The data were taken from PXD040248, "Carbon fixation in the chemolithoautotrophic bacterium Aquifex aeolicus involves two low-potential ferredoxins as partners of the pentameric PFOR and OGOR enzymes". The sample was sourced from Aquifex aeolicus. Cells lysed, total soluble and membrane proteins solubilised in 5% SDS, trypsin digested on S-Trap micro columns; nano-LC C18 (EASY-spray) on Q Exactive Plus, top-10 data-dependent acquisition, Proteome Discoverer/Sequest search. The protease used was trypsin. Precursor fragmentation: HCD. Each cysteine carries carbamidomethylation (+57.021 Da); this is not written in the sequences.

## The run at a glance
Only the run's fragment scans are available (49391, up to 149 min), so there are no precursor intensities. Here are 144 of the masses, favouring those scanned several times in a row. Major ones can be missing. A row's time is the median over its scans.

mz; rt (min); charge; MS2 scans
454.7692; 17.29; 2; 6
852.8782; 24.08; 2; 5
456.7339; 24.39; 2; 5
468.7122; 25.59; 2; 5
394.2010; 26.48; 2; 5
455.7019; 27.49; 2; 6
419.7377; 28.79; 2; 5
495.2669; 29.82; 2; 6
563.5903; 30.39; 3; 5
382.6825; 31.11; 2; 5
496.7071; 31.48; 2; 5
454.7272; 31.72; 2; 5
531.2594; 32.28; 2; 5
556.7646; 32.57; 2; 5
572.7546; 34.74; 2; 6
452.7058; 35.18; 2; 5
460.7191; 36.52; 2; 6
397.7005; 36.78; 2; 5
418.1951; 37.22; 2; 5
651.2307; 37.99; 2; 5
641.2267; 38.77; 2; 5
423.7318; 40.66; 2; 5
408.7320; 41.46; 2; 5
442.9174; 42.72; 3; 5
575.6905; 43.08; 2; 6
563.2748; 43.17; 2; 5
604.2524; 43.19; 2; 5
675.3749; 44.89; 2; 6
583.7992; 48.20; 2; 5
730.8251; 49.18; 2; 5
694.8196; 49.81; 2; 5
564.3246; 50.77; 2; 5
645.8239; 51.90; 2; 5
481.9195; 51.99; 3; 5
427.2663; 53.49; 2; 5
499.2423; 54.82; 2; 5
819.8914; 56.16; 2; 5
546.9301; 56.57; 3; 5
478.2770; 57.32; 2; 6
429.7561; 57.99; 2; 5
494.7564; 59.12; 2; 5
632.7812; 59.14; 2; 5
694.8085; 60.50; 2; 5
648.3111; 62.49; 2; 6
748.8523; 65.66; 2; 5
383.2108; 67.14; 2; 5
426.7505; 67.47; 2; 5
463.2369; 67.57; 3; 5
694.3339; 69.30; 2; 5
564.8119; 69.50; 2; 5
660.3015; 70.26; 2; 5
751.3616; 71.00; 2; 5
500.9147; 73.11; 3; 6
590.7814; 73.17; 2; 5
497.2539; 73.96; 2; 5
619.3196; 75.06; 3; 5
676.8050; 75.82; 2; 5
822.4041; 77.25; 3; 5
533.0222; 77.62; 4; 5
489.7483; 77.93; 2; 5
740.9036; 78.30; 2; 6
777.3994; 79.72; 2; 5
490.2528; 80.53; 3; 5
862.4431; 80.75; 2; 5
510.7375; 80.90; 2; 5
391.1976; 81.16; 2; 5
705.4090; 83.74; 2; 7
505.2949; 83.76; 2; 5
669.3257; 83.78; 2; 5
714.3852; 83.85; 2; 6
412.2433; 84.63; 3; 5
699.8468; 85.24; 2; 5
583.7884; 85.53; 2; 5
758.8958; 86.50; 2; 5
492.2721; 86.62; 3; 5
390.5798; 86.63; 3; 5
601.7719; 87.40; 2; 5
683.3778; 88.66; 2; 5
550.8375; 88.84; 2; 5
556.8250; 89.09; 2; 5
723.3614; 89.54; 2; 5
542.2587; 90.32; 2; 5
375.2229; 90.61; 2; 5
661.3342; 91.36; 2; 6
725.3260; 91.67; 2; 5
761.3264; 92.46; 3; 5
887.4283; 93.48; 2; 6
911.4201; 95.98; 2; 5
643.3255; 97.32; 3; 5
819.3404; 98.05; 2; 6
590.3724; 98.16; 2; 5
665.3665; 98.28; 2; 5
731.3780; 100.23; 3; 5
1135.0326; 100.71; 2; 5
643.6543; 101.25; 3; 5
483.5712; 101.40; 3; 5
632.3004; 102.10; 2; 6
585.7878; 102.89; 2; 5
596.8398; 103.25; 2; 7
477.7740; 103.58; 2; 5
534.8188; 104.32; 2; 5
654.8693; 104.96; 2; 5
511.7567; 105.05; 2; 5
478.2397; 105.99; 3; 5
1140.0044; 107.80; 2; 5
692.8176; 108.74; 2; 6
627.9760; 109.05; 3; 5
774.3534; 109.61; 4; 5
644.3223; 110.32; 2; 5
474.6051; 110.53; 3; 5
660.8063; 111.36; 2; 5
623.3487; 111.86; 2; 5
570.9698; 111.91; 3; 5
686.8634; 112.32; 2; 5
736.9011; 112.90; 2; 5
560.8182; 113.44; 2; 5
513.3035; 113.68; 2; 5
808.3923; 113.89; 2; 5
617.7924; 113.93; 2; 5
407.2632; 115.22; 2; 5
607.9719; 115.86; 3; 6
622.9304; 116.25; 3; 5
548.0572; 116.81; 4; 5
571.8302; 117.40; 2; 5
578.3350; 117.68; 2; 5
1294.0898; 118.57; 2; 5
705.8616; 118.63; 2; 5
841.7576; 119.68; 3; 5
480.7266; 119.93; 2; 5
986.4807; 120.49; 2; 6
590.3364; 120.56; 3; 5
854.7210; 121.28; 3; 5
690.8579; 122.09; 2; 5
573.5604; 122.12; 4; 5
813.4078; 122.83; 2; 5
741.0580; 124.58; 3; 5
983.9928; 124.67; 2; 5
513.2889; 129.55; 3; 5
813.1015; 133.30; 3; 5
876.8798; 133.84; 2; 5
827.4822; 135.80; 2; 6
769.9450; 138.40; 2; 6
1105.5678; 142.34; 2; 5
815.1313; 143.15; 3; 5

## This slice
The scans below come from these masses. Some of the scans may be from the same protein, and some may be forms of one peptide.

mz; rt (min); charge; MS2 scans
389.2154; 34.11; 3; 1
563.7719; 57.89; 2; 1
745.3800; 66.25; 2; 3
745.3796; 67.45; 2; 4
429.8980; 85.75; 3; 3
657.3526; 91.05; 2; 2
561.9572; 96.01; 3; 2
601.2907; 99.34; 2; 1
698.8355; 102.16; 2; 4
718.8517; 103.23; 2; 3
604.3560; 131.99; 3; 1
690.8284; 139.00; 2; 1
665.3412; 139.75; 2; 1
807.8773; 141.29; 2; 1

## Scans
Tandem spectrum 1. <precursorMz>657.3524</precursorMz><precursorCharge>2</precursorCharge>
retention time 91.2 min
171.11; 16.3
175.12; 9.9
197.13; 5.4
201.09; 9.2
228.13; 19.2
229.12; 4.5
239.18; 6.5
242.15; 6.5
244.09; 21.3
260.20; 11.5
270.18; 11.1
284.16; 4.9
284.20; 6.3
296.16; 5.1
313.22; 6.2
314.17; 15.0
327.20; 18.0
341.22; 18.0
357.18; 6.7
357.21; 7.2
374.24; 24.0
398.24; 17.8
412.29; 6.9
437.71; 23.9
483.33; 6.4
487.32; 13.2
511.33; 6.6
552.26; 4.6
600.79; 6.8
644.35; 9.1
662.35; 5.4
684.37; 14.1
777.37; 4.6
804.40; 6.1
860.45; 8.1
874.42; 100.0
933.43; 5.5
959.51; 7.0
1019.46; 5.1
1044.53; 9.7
Labelled peaks: 175.12 y1+ | 777.37 y8+ | 874.42 y9+ | 437.71 y9++ | 1044.53 y11+ | 171.11 b2+ | 270.18 b3+ | 327.20 b4+ | 242.15 internal IGA
Sequences that fit: {"AVVGLPGGCSIGAR": "probable"}

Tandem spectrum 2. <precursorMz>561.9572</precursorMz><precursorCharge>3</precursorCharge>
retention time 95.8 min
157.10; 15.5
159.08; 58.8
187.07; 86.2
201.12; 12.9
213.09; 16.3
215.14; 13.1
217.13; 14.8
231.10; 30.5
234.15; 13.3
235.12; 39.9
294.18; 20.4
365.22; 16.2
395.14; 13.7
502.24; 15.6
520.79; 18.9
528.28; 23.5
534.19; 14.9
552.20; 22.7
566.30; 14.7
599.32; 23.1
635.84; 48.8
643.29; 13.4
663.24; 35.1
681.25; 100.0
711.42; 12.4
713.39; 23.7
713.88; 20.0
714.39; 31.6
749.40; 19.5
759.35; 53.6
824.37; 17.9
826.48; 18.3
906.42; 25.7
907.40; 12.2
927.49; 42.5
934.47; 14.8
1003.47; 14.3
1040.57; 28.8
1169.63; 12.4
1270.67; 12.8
Labelled peaks: 234.15 y2+ | 711.42 y6+ | 927.49 y8+ | 1040.57 y9+ | 520.79 y9++ | 1270.67 y11+ | 635.84 y11++ | 713.88 y13++ | 749.40 y14++ | 187.07 b2+ | 159.08 a2+
Sequences that fit: {"GEAGVTEISEHLNLSK": "secure"}
Apparently also in the isolation window: HPSDDEPFCAYAFK [z=3] - 235.12 b2+ | 294.18 y2+ | 365.22 y3+ | 528.28 y4+ | 552.20 b5+ | 599.32 y5+ | 681.25 b6+ | 759.35 y6+ | 906.42 y7+ | 1003.47 y8+

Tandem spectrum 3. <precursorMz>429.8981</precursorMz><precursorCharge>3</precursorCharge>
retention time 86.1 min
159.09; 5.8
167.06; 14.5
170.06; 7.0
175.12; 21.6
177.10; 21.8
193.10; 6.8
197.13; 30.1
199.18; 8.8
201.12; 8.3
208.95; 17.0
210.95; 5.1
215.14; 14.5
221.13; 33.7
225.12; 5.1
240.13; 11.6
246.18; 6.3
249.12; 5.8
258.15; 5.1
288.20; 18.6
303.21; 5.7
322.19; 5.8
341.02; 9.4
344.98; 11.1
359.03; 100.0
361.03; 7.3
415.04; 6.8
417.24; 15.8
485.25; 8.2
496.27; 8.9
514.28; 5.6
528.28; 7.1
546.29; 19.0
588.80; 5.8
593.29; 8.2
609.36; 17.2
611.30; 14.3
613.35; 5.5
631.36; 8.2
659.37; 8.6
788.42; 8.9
Labelled peaks: 175.12 y1+ | 288.20 y2+ | 417.24 y3+ | 546.29 y4+ | 659.37 y5+ | 788.42 y6+ | 528.28 y4-H2O+ | 514.28 y8-H2O++ | 225.12 b2-H2O+ | 611.30 b5-H2O+ | 215.14 a2+
Sequences that fit: {"EIEKELEELR": "secure"}

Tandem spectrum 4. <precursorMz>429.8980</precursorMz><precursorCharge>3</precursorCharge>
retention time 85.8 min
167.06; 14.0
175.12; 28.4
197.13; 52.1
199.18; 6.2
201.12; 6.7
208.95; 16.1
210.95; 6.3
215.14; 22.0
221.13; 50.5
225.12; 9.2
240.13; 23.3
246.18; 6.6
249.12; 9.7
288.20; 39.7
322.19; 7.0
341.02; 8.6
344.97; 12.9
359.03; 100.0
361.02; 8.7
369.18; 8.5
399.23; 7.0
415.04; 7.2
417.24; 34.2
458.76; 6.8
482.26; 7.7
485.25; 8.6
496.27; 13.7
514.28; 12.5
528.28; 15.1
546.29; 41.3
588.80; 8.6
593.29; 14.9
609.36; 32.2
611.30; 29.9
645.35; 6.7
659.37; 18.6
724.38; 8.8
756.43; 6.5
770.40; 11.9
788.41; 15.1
The same precursor as scan 3 and at about the same time. The peaks in common include that scan's y1+, y2+, y3+, y4+, y5+ and y6+.
Labelled peaks: 175.12 y1+ | 288.20 y2+ | 417.24 y3+ | 546.29 y4+ | 659.37 y5+ | 788.41 y6+ | 458.76 y7++ | 399.23 y3-H2O+ | 528.28 y4-H2O+ | 770.40 y6-H2O+ | 514.28 y8-H2O++ | 225.12 b2-H2O+ | 482.26 b4-H2O+ | 611.30 b5-H2O+ | 724.38 b6-H2O+ | 215.14 a2+
Sequences that fit: {"EIEKELEELR": "secure"}

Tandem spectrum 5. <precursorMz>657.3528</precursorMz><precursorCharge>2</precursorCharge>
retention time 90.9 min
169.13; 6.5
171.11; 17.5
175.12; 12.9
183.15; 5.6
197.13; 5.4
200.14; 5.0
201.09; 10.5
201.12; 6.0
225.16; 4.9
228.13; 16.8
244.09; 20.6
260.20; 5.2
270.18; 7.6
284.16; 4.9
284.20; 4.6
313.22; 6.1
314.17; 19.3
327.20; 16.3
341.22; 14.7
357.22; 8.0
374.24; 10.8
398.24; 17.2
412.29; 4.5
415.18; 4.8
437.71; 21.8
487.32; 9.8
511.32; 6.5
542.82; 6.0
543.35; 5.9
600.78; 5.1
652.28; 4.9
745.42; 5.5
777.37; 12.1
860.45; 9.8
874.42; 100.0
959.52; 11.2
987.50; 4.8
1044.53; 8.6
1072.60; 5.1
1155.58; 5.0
The same precursor as scan 1 and at about the same time. Shared peaks include that scan's b2+, b3+, b4+, y1+, y8+, y9+, y9++ and y11+.
Labelled peaks: 175.12 y1+ | 777.37 y8+ | 874.42 y9+ | 437.71 y9++ | 987.50 y10+ | 1044.53 y11+ | 171.11 b2+ | 270.18 b3+ | 327.20 b4+ | 201.12 internal SI
Sequences that fit: {"AVVGLPGGCSIGAR": "probable"}

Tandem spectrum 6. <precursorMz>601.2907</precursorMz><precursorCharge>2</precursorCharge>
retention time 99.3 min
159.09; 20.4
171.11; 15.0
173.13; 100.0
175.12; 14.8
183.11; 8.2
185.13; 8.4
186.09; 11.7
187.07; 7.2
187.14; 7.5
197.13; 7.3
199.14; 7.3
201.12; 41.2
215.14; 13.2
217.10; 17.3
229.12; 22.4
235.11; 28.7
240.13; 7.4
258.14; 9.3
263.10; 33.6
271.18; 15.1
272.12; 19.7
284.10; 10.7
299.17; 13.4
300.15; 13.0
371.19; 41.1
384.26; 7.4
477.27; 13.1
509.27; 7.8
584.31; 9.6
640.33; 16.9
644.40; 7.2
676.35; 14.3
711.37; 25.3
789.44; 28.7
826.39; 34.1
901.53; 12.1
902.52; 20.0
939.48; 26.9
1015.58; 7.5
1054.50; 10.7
Labelled peaks: 477.27 y5+ | 640.33 y6+ | 711.37 y7+ | 826.39 y8+ | 939.48 y9+ | 1054.50 y10+ | 263.10 b2+ | 201.12 y2-NH3+ | 235.11 a2+ | 300.15 internal LDA
Sequences that fit: {"FDLDAYTASAK": "secure"}
Apparently also in the isolation window: GGALILTEEGIK [z=2] - 186.09 b3+ | 299.17 b4+ | 676.35 y6+ | 789.44 y7+ | 902.52 y8+

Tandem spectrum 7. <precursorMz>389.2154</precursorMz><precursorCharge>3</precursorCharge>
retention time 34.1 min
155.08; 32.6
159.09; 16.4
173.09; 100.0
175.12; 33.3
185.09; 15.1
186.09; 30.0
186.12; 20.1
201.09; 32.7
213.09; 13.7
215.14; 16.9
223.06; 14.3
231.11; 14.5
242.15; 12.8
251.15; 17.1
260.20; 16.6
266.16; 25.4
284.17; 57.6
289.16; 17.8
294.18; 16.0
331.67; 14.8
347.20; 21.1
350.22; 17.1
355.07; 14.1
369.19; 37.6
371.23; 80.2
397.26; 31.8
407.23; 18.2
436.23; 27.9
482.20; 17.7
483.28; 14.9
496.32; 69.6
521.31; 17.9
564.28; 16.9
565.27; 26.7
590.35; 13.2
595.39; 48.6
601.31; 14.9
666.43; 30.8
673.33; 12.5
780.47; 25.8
Labelled peaks: no assignments
Sequences that fit: unidentified

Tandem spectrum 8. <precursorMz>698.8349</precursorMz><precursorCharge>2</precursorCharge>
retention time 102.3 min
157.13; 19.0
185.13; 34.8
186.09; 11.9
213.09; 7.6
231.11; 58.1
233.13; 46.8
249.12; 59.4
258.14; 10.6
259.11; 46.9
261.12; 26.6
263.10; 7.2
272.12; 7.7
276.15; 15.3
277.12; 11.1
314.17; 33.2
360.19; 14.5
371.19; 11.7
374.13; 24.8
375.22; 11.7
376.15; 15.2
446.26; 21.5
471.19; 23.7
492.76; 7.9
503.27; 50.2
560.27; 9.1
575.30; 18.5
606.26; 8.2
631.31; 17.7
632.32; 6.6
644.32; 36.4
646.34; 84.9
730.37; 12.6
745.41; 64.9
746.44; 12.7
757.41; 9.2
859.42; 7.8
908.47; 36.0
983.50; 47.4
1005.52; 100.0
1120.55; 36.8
Labelled peaks: 276.15 y2+ | 375.22 y3+ | 446.26 y4+ | 575.30 y5+ | 646.34 y6+ | 745.41 y7+ | 908.47 y8+ | 1005.52 y9+ | 503.27 y9++ | 1120.55 y10+ | 277.12 b2+ | 258.14 y2-H2O+ | 259.11 b2-H2O+ | 374.13 b3-H2O+ | 471.19 b4-H2O+ | 249.12 a2+ | 213.09 internal DP | 233.13 internal PY-CO | 261.12 internal PY | 263.10 internal FD | 272.12 internal AEA | 360.19 internal PYV | 371.19 internal VAEA | 376.15 internal DPY | 560.27 internal PYVAE | 631.31 internal PYVAEA
Sequences that fit: {"EFDPYVAEAVEK": "secure"}

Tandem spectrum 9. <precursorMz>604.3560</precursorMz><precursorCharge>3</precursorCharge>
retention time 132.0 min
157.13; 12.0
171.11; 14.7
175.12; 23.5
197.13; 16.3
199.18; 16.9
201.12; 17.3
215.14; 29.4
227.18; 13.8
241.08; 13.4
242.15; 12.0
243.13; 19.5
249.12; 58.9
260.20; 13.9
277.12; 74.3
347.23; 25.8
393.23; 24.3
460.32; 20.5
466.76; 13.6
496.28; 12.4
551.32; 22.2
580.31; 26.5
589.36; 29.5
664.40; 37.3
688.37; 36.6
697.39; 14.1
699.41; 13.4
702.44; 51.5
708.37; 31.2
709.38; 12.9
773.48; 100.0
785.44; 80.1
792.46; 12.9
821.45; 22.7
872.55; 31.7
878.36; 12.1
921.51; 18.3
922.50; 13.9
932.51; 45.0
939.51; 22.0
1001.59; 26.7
Labelled peaks: 260.20 y2+ | 347.23 y3+ | 460.32 y4+ | 589.36 y5+ | 702.44 y6+ | 773.48 y7+ | 872.55 y8+ | 1001.59 y9+ | 243.13 b2+ | 939.51 b8+ | 551.32 b5-H2O+ | 664.40 b6-H2O+ | 792.46 b7-H2O+ | 921.51 b8-H2O+ | 922.50 b8-NH3+ | 215.14 a2+ | 171.11 internal VA | 201.12 internal LS | 242.15 internal LQ
Sequences that fit: {"EIKPTLQEVALELSLK": "secure"}

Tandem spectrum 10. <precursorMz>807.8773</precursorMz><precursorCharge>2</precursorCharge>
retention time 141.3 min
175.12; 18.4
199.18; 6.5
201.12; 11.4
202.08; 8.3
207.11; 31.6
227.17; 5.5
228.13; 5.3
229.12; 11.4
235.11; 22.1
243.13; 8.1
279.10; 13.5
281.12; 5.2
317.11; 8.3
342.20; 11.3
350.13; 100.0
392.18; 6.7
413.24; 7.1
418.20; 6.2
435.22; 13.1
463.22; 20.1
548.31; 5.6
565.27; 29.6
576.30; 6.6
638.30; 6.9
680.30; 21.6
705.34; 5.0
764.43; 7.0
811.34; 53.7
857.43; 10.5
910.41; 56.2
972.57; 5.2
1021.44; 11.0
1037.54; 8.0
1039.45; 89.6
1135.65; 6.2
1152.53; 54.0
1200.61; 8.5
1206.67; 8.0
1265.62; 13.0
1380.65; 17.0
Labelled peaks: 175.12 y1+ | 565.27 y4+ | 680.30 y5+ | 811.34 y6+ | 910.41 y7+ | 1039.45 y8+ | 1152.53 y9+ | 1265.62 y10+ | 1380.65 y11+ | 235.11 b2+ | 350.13 b3+ | 463.22 b4+ | 576.30 b5+ | 705.34 b6+ | 1021.44 y8-H2O+ | 207.11 a2+ | 435.22 a4+ | 199.18 internal LL-CO | 201.12 internal DL-CO | 227.17 internal LL | 229.12 internal DL | 243.13 internal LE | 279.10 internal YD | 342.20 internal DLL | 392.18 internal YDL
Sequences that fit: {"AYDLLEVMDNFER": "secure"}

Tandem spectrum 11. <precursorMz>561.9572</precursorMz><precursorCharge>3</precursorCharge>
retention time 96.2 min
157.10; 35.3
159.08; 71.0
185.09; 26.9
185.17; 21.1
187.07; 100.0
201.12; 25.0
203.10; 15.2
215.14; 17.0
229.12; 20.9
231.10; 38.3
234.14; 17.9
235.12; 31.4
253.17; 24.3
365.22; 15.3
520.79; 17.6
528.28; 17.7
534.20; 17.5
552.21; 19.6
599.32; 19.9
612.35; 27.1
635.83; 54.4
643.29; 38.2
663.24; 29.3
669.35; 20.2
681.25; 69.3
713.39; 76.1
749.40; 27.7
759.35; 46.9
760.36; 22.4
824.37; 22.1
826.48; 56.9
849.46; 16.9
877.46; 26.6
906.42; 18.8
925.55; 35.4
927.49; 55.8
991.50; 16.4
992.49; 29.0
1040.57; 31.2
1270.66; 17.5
The same precursor as scan 2 and at about the same time. Recurring here: that scan's b2+, y2+, y8+, y9+, y9++, y11+, y11++ and y14++.
Labelled peaks: 234.14 y2+ | 927.49 y8+ | 1040.57 y9+ | 520.79 y9++ | 1270.66 y11+ | 635.83 y11++ | 749.40 y14++ | 187.07 b2+ | 760.36 b15-H2O++ | 159.08 a2+
Sequences that fit: {"GEAGVTEISEHLNLSK": "probable"}
Apparently also in the isolation window: HPSDDEPFCAYAFK [z=3] - 235.12 b2+ | 365.22 y3+ | 528.28 y4+ | 552.21 b5+ | 681.25 b6+ | 759.35 y6+ | 906.42 y7+

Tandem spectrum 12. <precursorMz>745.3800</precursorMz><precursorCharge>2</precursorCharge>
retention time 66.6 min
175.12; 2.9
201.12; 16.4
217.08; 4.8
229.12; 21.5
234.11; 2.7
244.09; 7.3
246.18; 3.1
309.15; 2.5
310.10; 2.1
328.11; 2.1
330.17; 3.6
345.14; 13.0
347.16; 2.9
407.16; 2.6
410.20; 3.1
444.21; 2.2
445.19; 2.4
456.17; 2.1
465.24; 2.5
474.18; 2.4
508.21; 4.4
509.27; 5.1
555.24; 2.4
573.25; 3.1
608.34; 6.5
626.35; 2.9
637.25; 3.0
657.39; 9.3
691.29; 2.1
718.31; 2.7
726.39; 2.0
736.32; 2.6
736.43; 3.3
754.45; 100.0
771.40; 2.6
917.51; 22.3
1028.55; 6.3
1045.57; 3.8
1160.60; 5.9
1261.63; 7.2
Labelled peaks: 246.18 y2+ | 657.39 y6+ | 754.45 y7+ | 917.51 y8+ | 1045.57 y9+ | 1160.60 y10+ | 1261.63 y11+ | 229.12 b2+ | 330.17 b3+ | 445.19 b4+ | 573.25 b5+ | 736.32 b6+ | 736.43 y7-H2O+ | 1028.55 y9-NH3+ | 555.24 b5-H2O+ | 718.31 b6-H2O+ | 201.12 a2+ | 217.08 internal TD | 244.09 internal DQ | 309.15 internal PPN | 345.14 internal TDQ | 407.16 internal DQY | 410.20 internal PPNT | 474.18 internal ETDQ | 508.21 internal TDQY | 509.27 internal PPNTV | 608.34 internal PPNTVV
Sequences that fit: {"VETDQYPPNTVVK": "secure"}

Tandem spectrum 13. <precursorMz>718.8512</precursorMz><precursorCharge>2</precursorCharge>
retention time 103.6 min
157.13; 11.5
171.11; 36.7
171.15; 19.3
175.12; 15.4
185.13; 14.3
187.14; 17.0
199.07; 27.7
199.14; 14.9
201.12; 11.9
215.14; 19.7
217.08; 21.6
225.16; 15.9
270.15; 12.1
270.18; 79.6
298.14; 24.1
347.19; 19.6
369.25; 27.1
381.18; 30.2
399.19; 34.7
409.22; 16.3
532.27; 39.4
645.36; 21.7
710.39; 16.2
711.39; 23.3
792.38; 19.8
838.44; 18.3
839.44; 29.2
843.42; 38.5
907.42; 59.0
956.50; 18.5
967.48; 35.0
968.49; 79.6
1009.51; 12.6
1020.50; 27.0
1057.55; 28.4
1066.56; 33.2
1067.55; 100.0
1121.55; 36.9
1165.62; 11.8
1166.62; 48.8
Labelled peaks: no assignments
Sequences that fit: no confident match
Some peaks fit a peptide that may have been co-isolated: GIVVVEQSTIAYR [z=2] - 171.11 b2+ | 175.12 y1+ | 270.18 b3+ | 369.25 b4+ | 409.22 y3+ | 838.44 y7+ | 967.48 y8+ | 1066.56 y9+ | 1165.62 y10+

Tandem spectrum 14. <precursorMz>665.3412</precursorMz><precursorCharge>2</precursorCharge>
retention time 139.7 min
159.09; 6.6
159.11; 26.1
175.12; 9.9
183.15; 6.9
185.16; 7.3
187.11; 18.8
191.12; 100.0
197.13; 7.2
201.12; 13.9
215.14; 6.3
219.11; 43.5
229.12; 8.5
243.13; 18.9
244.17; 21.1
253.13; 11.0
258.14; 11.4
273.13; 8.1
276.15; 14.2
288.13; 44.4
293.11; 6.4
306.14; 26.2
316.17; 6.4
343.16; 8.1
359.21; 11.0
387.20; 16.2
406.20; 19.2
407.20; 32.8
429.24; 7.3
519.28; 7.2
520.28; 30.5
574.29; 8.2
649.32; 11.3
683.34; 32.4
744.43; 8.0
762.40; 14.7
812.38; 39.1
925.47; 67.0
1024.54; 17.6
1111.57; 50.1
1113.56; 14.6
Labelled peaks: 276.15 y2+ | 407.20 y3+ | 520.28 y4+ | 683.34 y5+ | 812.38 y6+ | 925.47 y7+ | 1024.54 y8+ | 1111.57 y9+ | 219.11 b2+ | 306.14 b3+ | 258.14 y2-H2O+ | 288.13 b3-H2O+ | 387.20 b4-H2O+ | 191.12 a2+ | 159.11 internal SV-CO | 187.11 internal SV | 215.14 internal LE-CO | 243.13 internal LE | 293.11 internal EY | 406.20 internal LEY | 429.24 internal SVLE | 519.28 internal LEYL
Sequences that fit: {"AFSVLEYLMEK": "secure"}

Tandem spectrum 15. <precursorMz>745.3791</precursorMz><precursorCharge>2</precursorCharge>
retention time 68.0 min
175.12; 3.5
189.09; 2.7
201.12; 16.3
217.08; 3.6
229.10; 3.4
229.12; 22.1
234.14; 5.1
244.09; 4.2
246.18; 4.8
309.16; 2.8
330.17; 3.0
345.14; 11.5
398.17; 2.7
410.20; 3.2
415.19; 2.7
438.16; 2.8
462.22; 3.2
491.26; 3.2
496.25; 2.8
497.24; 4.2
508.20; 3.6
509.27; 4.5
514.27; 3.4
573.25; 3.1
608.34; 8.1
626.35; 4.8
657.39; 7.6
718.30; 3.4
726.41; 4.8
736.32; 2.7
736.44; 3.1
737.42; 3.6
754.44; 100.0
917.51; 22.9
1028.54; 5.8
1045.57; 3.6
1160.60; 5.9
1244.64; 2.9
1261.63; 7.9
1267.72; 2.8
The same precursor as scan 12. The peaks in common include that scan's b6+, y2+, y6+, y7+, y8+, y9+, y10+ and y11+.
Labelled peaks: 246.18 y2+ | 657.39 y6+ | 754.44 y7+ | 917.51 y8+ | 1045.57 y9+ | 1160.60 y10+ | 1261.63 y11+ | 229.12 b2+ | 330.17 b3+ | 573.25 b5+ | 736.32 b6+ | 736.44 y7-H2O+ | 737.42 y7-NH3+ | 1028.54 y9-NH3+ | 718.30 b6-H2O+ | 201.12 a2+ | 189.09 internal TD-CO | 217.08 internal TD | 244.09 internal DQ | 309.16 internal PPN | 345.14 internal TDQ | 410.20 internal PPNT | 508.20 internal TDQY | 509.27 internal PPNTV | 608.34 internal PPNTVV
Sequences that fit: {"VETDQYPPNTVVK": "secure"}

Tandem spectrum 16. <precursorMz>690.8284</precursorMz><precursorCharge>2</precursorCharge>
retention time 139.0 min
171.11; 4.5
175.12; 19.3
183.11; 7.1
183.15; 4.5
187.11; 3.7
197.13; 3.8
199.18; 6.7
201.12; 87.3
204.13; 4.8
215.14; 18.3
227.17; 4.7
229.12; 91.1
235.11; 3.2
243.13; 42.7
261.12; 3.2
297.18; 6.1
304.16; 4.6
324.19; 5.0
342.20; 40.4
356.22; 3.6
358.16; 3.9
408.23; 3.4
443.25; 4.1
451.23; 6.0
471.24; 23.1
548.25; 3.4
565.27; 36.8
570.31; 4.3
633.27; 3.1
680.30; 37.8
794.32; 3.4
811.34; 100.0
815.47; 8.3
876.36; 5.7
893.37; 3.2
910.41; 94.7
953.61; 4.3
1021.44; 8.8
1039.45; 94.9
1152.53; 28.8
Against scan 10, the neutral mass is about 234.10 Da lighter. Shared peaks include that scan's y1+, y4+, y5+, y6+, y7+, y8+ and y9+. Moved by the same mass: scan 10's b4+ to 229.12 (b2+ here), b5+ to 342.20 (b3+ here), b6+ to 471.24 (b4+ here).
Labelled peaks: 175.12 y1+ | 304.16 y2+ | 451.23 y3+ | 565.27 y4+ | 680.30 y5+ | 811.34 y6+ | 910.41 y7+ | 1039.45 y8+ | 1152.53 y9+ | 229.12 b2+ | 342.20 b3+ | 471.24 b4+ | 570.31 b5+ | 548.25 y4-NH3+ | 893.37 y7-NH3+ | 1021.44 y8-H2O+ | 324.19 b3-H2O+ | 201.12 a2+ | 443.25 a4+ | 199.18 internal LL-CO | 215.14 internal LE-CO | 227.17 internal LL | 243.13 internal LE | 356.22 internal LLE
Sequences that fit: {"DLLEVMDNFER": "secure"}

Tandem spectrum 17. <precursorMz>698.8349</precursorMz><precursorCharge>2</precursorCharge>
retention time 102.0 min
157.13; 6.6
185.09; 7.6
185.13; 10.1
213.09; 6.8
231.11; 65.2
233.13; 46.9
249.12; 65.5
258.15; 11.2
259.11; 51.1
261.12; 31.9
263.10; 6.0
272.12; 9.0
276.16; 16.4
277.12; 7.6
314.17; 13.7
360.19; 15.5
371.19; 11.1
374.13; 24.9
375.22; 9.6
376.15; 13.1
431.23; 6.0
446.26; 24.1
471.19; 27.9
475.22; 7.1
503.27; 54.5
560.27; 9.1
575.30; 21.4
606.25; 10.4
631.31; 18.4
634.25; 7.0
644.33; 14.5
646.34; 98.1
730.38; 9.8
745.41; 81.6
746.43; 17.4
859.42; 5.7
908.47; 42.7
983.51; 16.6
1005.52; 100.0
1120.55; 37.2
The same precursor as scan 8 and at about the same time. The peaks in common include that scan's y4+, y5+, y6+, y7+, y8+, y9+, y9++ and y10+.
Labelled peaks: 276.16 y2+ | 375.22 y3+ | 446.26 y4+ | 575.30 y5+ | 646.34 y6+ | 745.41 y7+ | 908.47 y8+ | 1005.52 y9+ | 503.27 y9++ | 1120.55 y10+ | 277.12 b2+ | 258.15 y2-H2O+ | 259.11 b2-H2O+ | 374.13 b3-H2O+ | 471.19 b4-H2O+ | 634.25 b5-H2O+ | 249.12 a2+ | 185.09 internal DP-CO | 213.09 internal DP | 233.13 internal PY-CO | 261.12 internal PY | 263.10 internal FD | 272.12 internal AEA | 360.19 internal PYV | 371.19 internal VAEA | 376.15 internal DPY | 431.23 internal PYVA | 475.22 internal DPYV | 560.27 internal PYVAE | 631.31 internal PYVAEA
Sequences that fit: {"EFDPYVAEAVEK": "secure"}

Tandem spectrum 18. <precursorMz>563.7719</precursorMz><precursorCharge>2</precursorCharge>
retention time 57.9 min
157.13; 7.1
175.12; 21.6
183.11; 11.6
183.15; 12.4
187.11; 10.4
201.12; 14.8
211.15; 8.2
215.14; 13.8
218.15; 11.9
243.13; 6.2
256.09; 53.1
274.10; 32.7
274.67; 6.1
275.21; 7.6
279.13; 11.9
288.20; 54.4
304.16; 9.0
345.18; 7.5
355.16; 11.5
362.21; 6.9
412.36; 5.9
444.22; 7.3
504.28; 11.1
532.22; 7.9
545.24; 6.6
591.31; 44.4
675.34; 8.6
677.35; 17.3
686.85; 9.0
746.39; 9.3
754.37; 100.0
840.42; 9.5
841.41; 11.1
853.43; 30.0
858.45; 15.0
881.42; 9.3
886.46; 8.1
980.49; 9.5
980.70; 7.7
Labelled peaks: 175.12 y1+ | 288.20 y2+ | 504.28 y4+ | 591.31 y5+ | 754.37 y6+ | 853.43 y7+ | 274.10 b3+ | 256.09 b3-H2O+ | 355.16 b4-H2O+
Sequences that fit: {"GSEVYSTDLR": "secure"}

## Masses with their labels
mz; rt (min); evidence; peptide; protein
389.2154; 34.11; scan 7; unassigned; -
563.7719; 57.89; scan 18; GSEVYSTDLR; murA
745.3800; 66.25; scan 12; VETDQYPPNTVVK; grpE
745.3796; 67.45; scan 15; VETDQYPPNTVVK; grpE
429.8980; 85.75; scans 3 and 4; EIEKELEELR; grpE
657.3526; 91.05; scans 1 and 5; AVVGLPGGCSIGAR; murA
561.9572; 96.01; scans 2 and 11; GEAGVTEISEHLNLSK; IclR family transcriptional regulator (O67479)
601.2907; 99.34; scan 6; FDLDAYTASAK; IclR family transcriptional regulator (O67479)
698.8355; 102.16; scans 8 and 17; EFDPYVAEAVEK; grpE
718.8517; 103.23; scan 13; unassigned; -
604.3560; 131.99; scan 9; EIKPTLQEVALELSLK; IclR family transcriptional regulator (O67479)
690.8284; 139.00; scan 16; DLLEVMDNFER; grpE
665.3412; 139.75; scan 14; AFSVLEYLMEK; IclR family transcriptional regulator (O67479)
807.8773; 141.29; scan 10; AYDLLEVMDNFER; grpE

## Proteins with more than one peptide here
- Scans 1, 5 and 18: 2 peptides of UDP-N-acetylglucosamine 1-carboxyvinyltransferase (murA, O67315). These scans cover residues 116-129 and 368-377 of its 425 residues.
- Scans 2, 6, 9, 11 and 14: 4 peptides of IclR family transcriptional regulator (aq_1510, O67479). These scans cover residues 7-33, 130-140 and 199-214 of its 219 residues.
- Scans 3, 4, 8, 10, 12, 15, 16 and 17: 5 peptides of Protein GrpE (grpE, O66745). These scans cover residues 7-16, 70-82 and 125-149 of its 182 residues.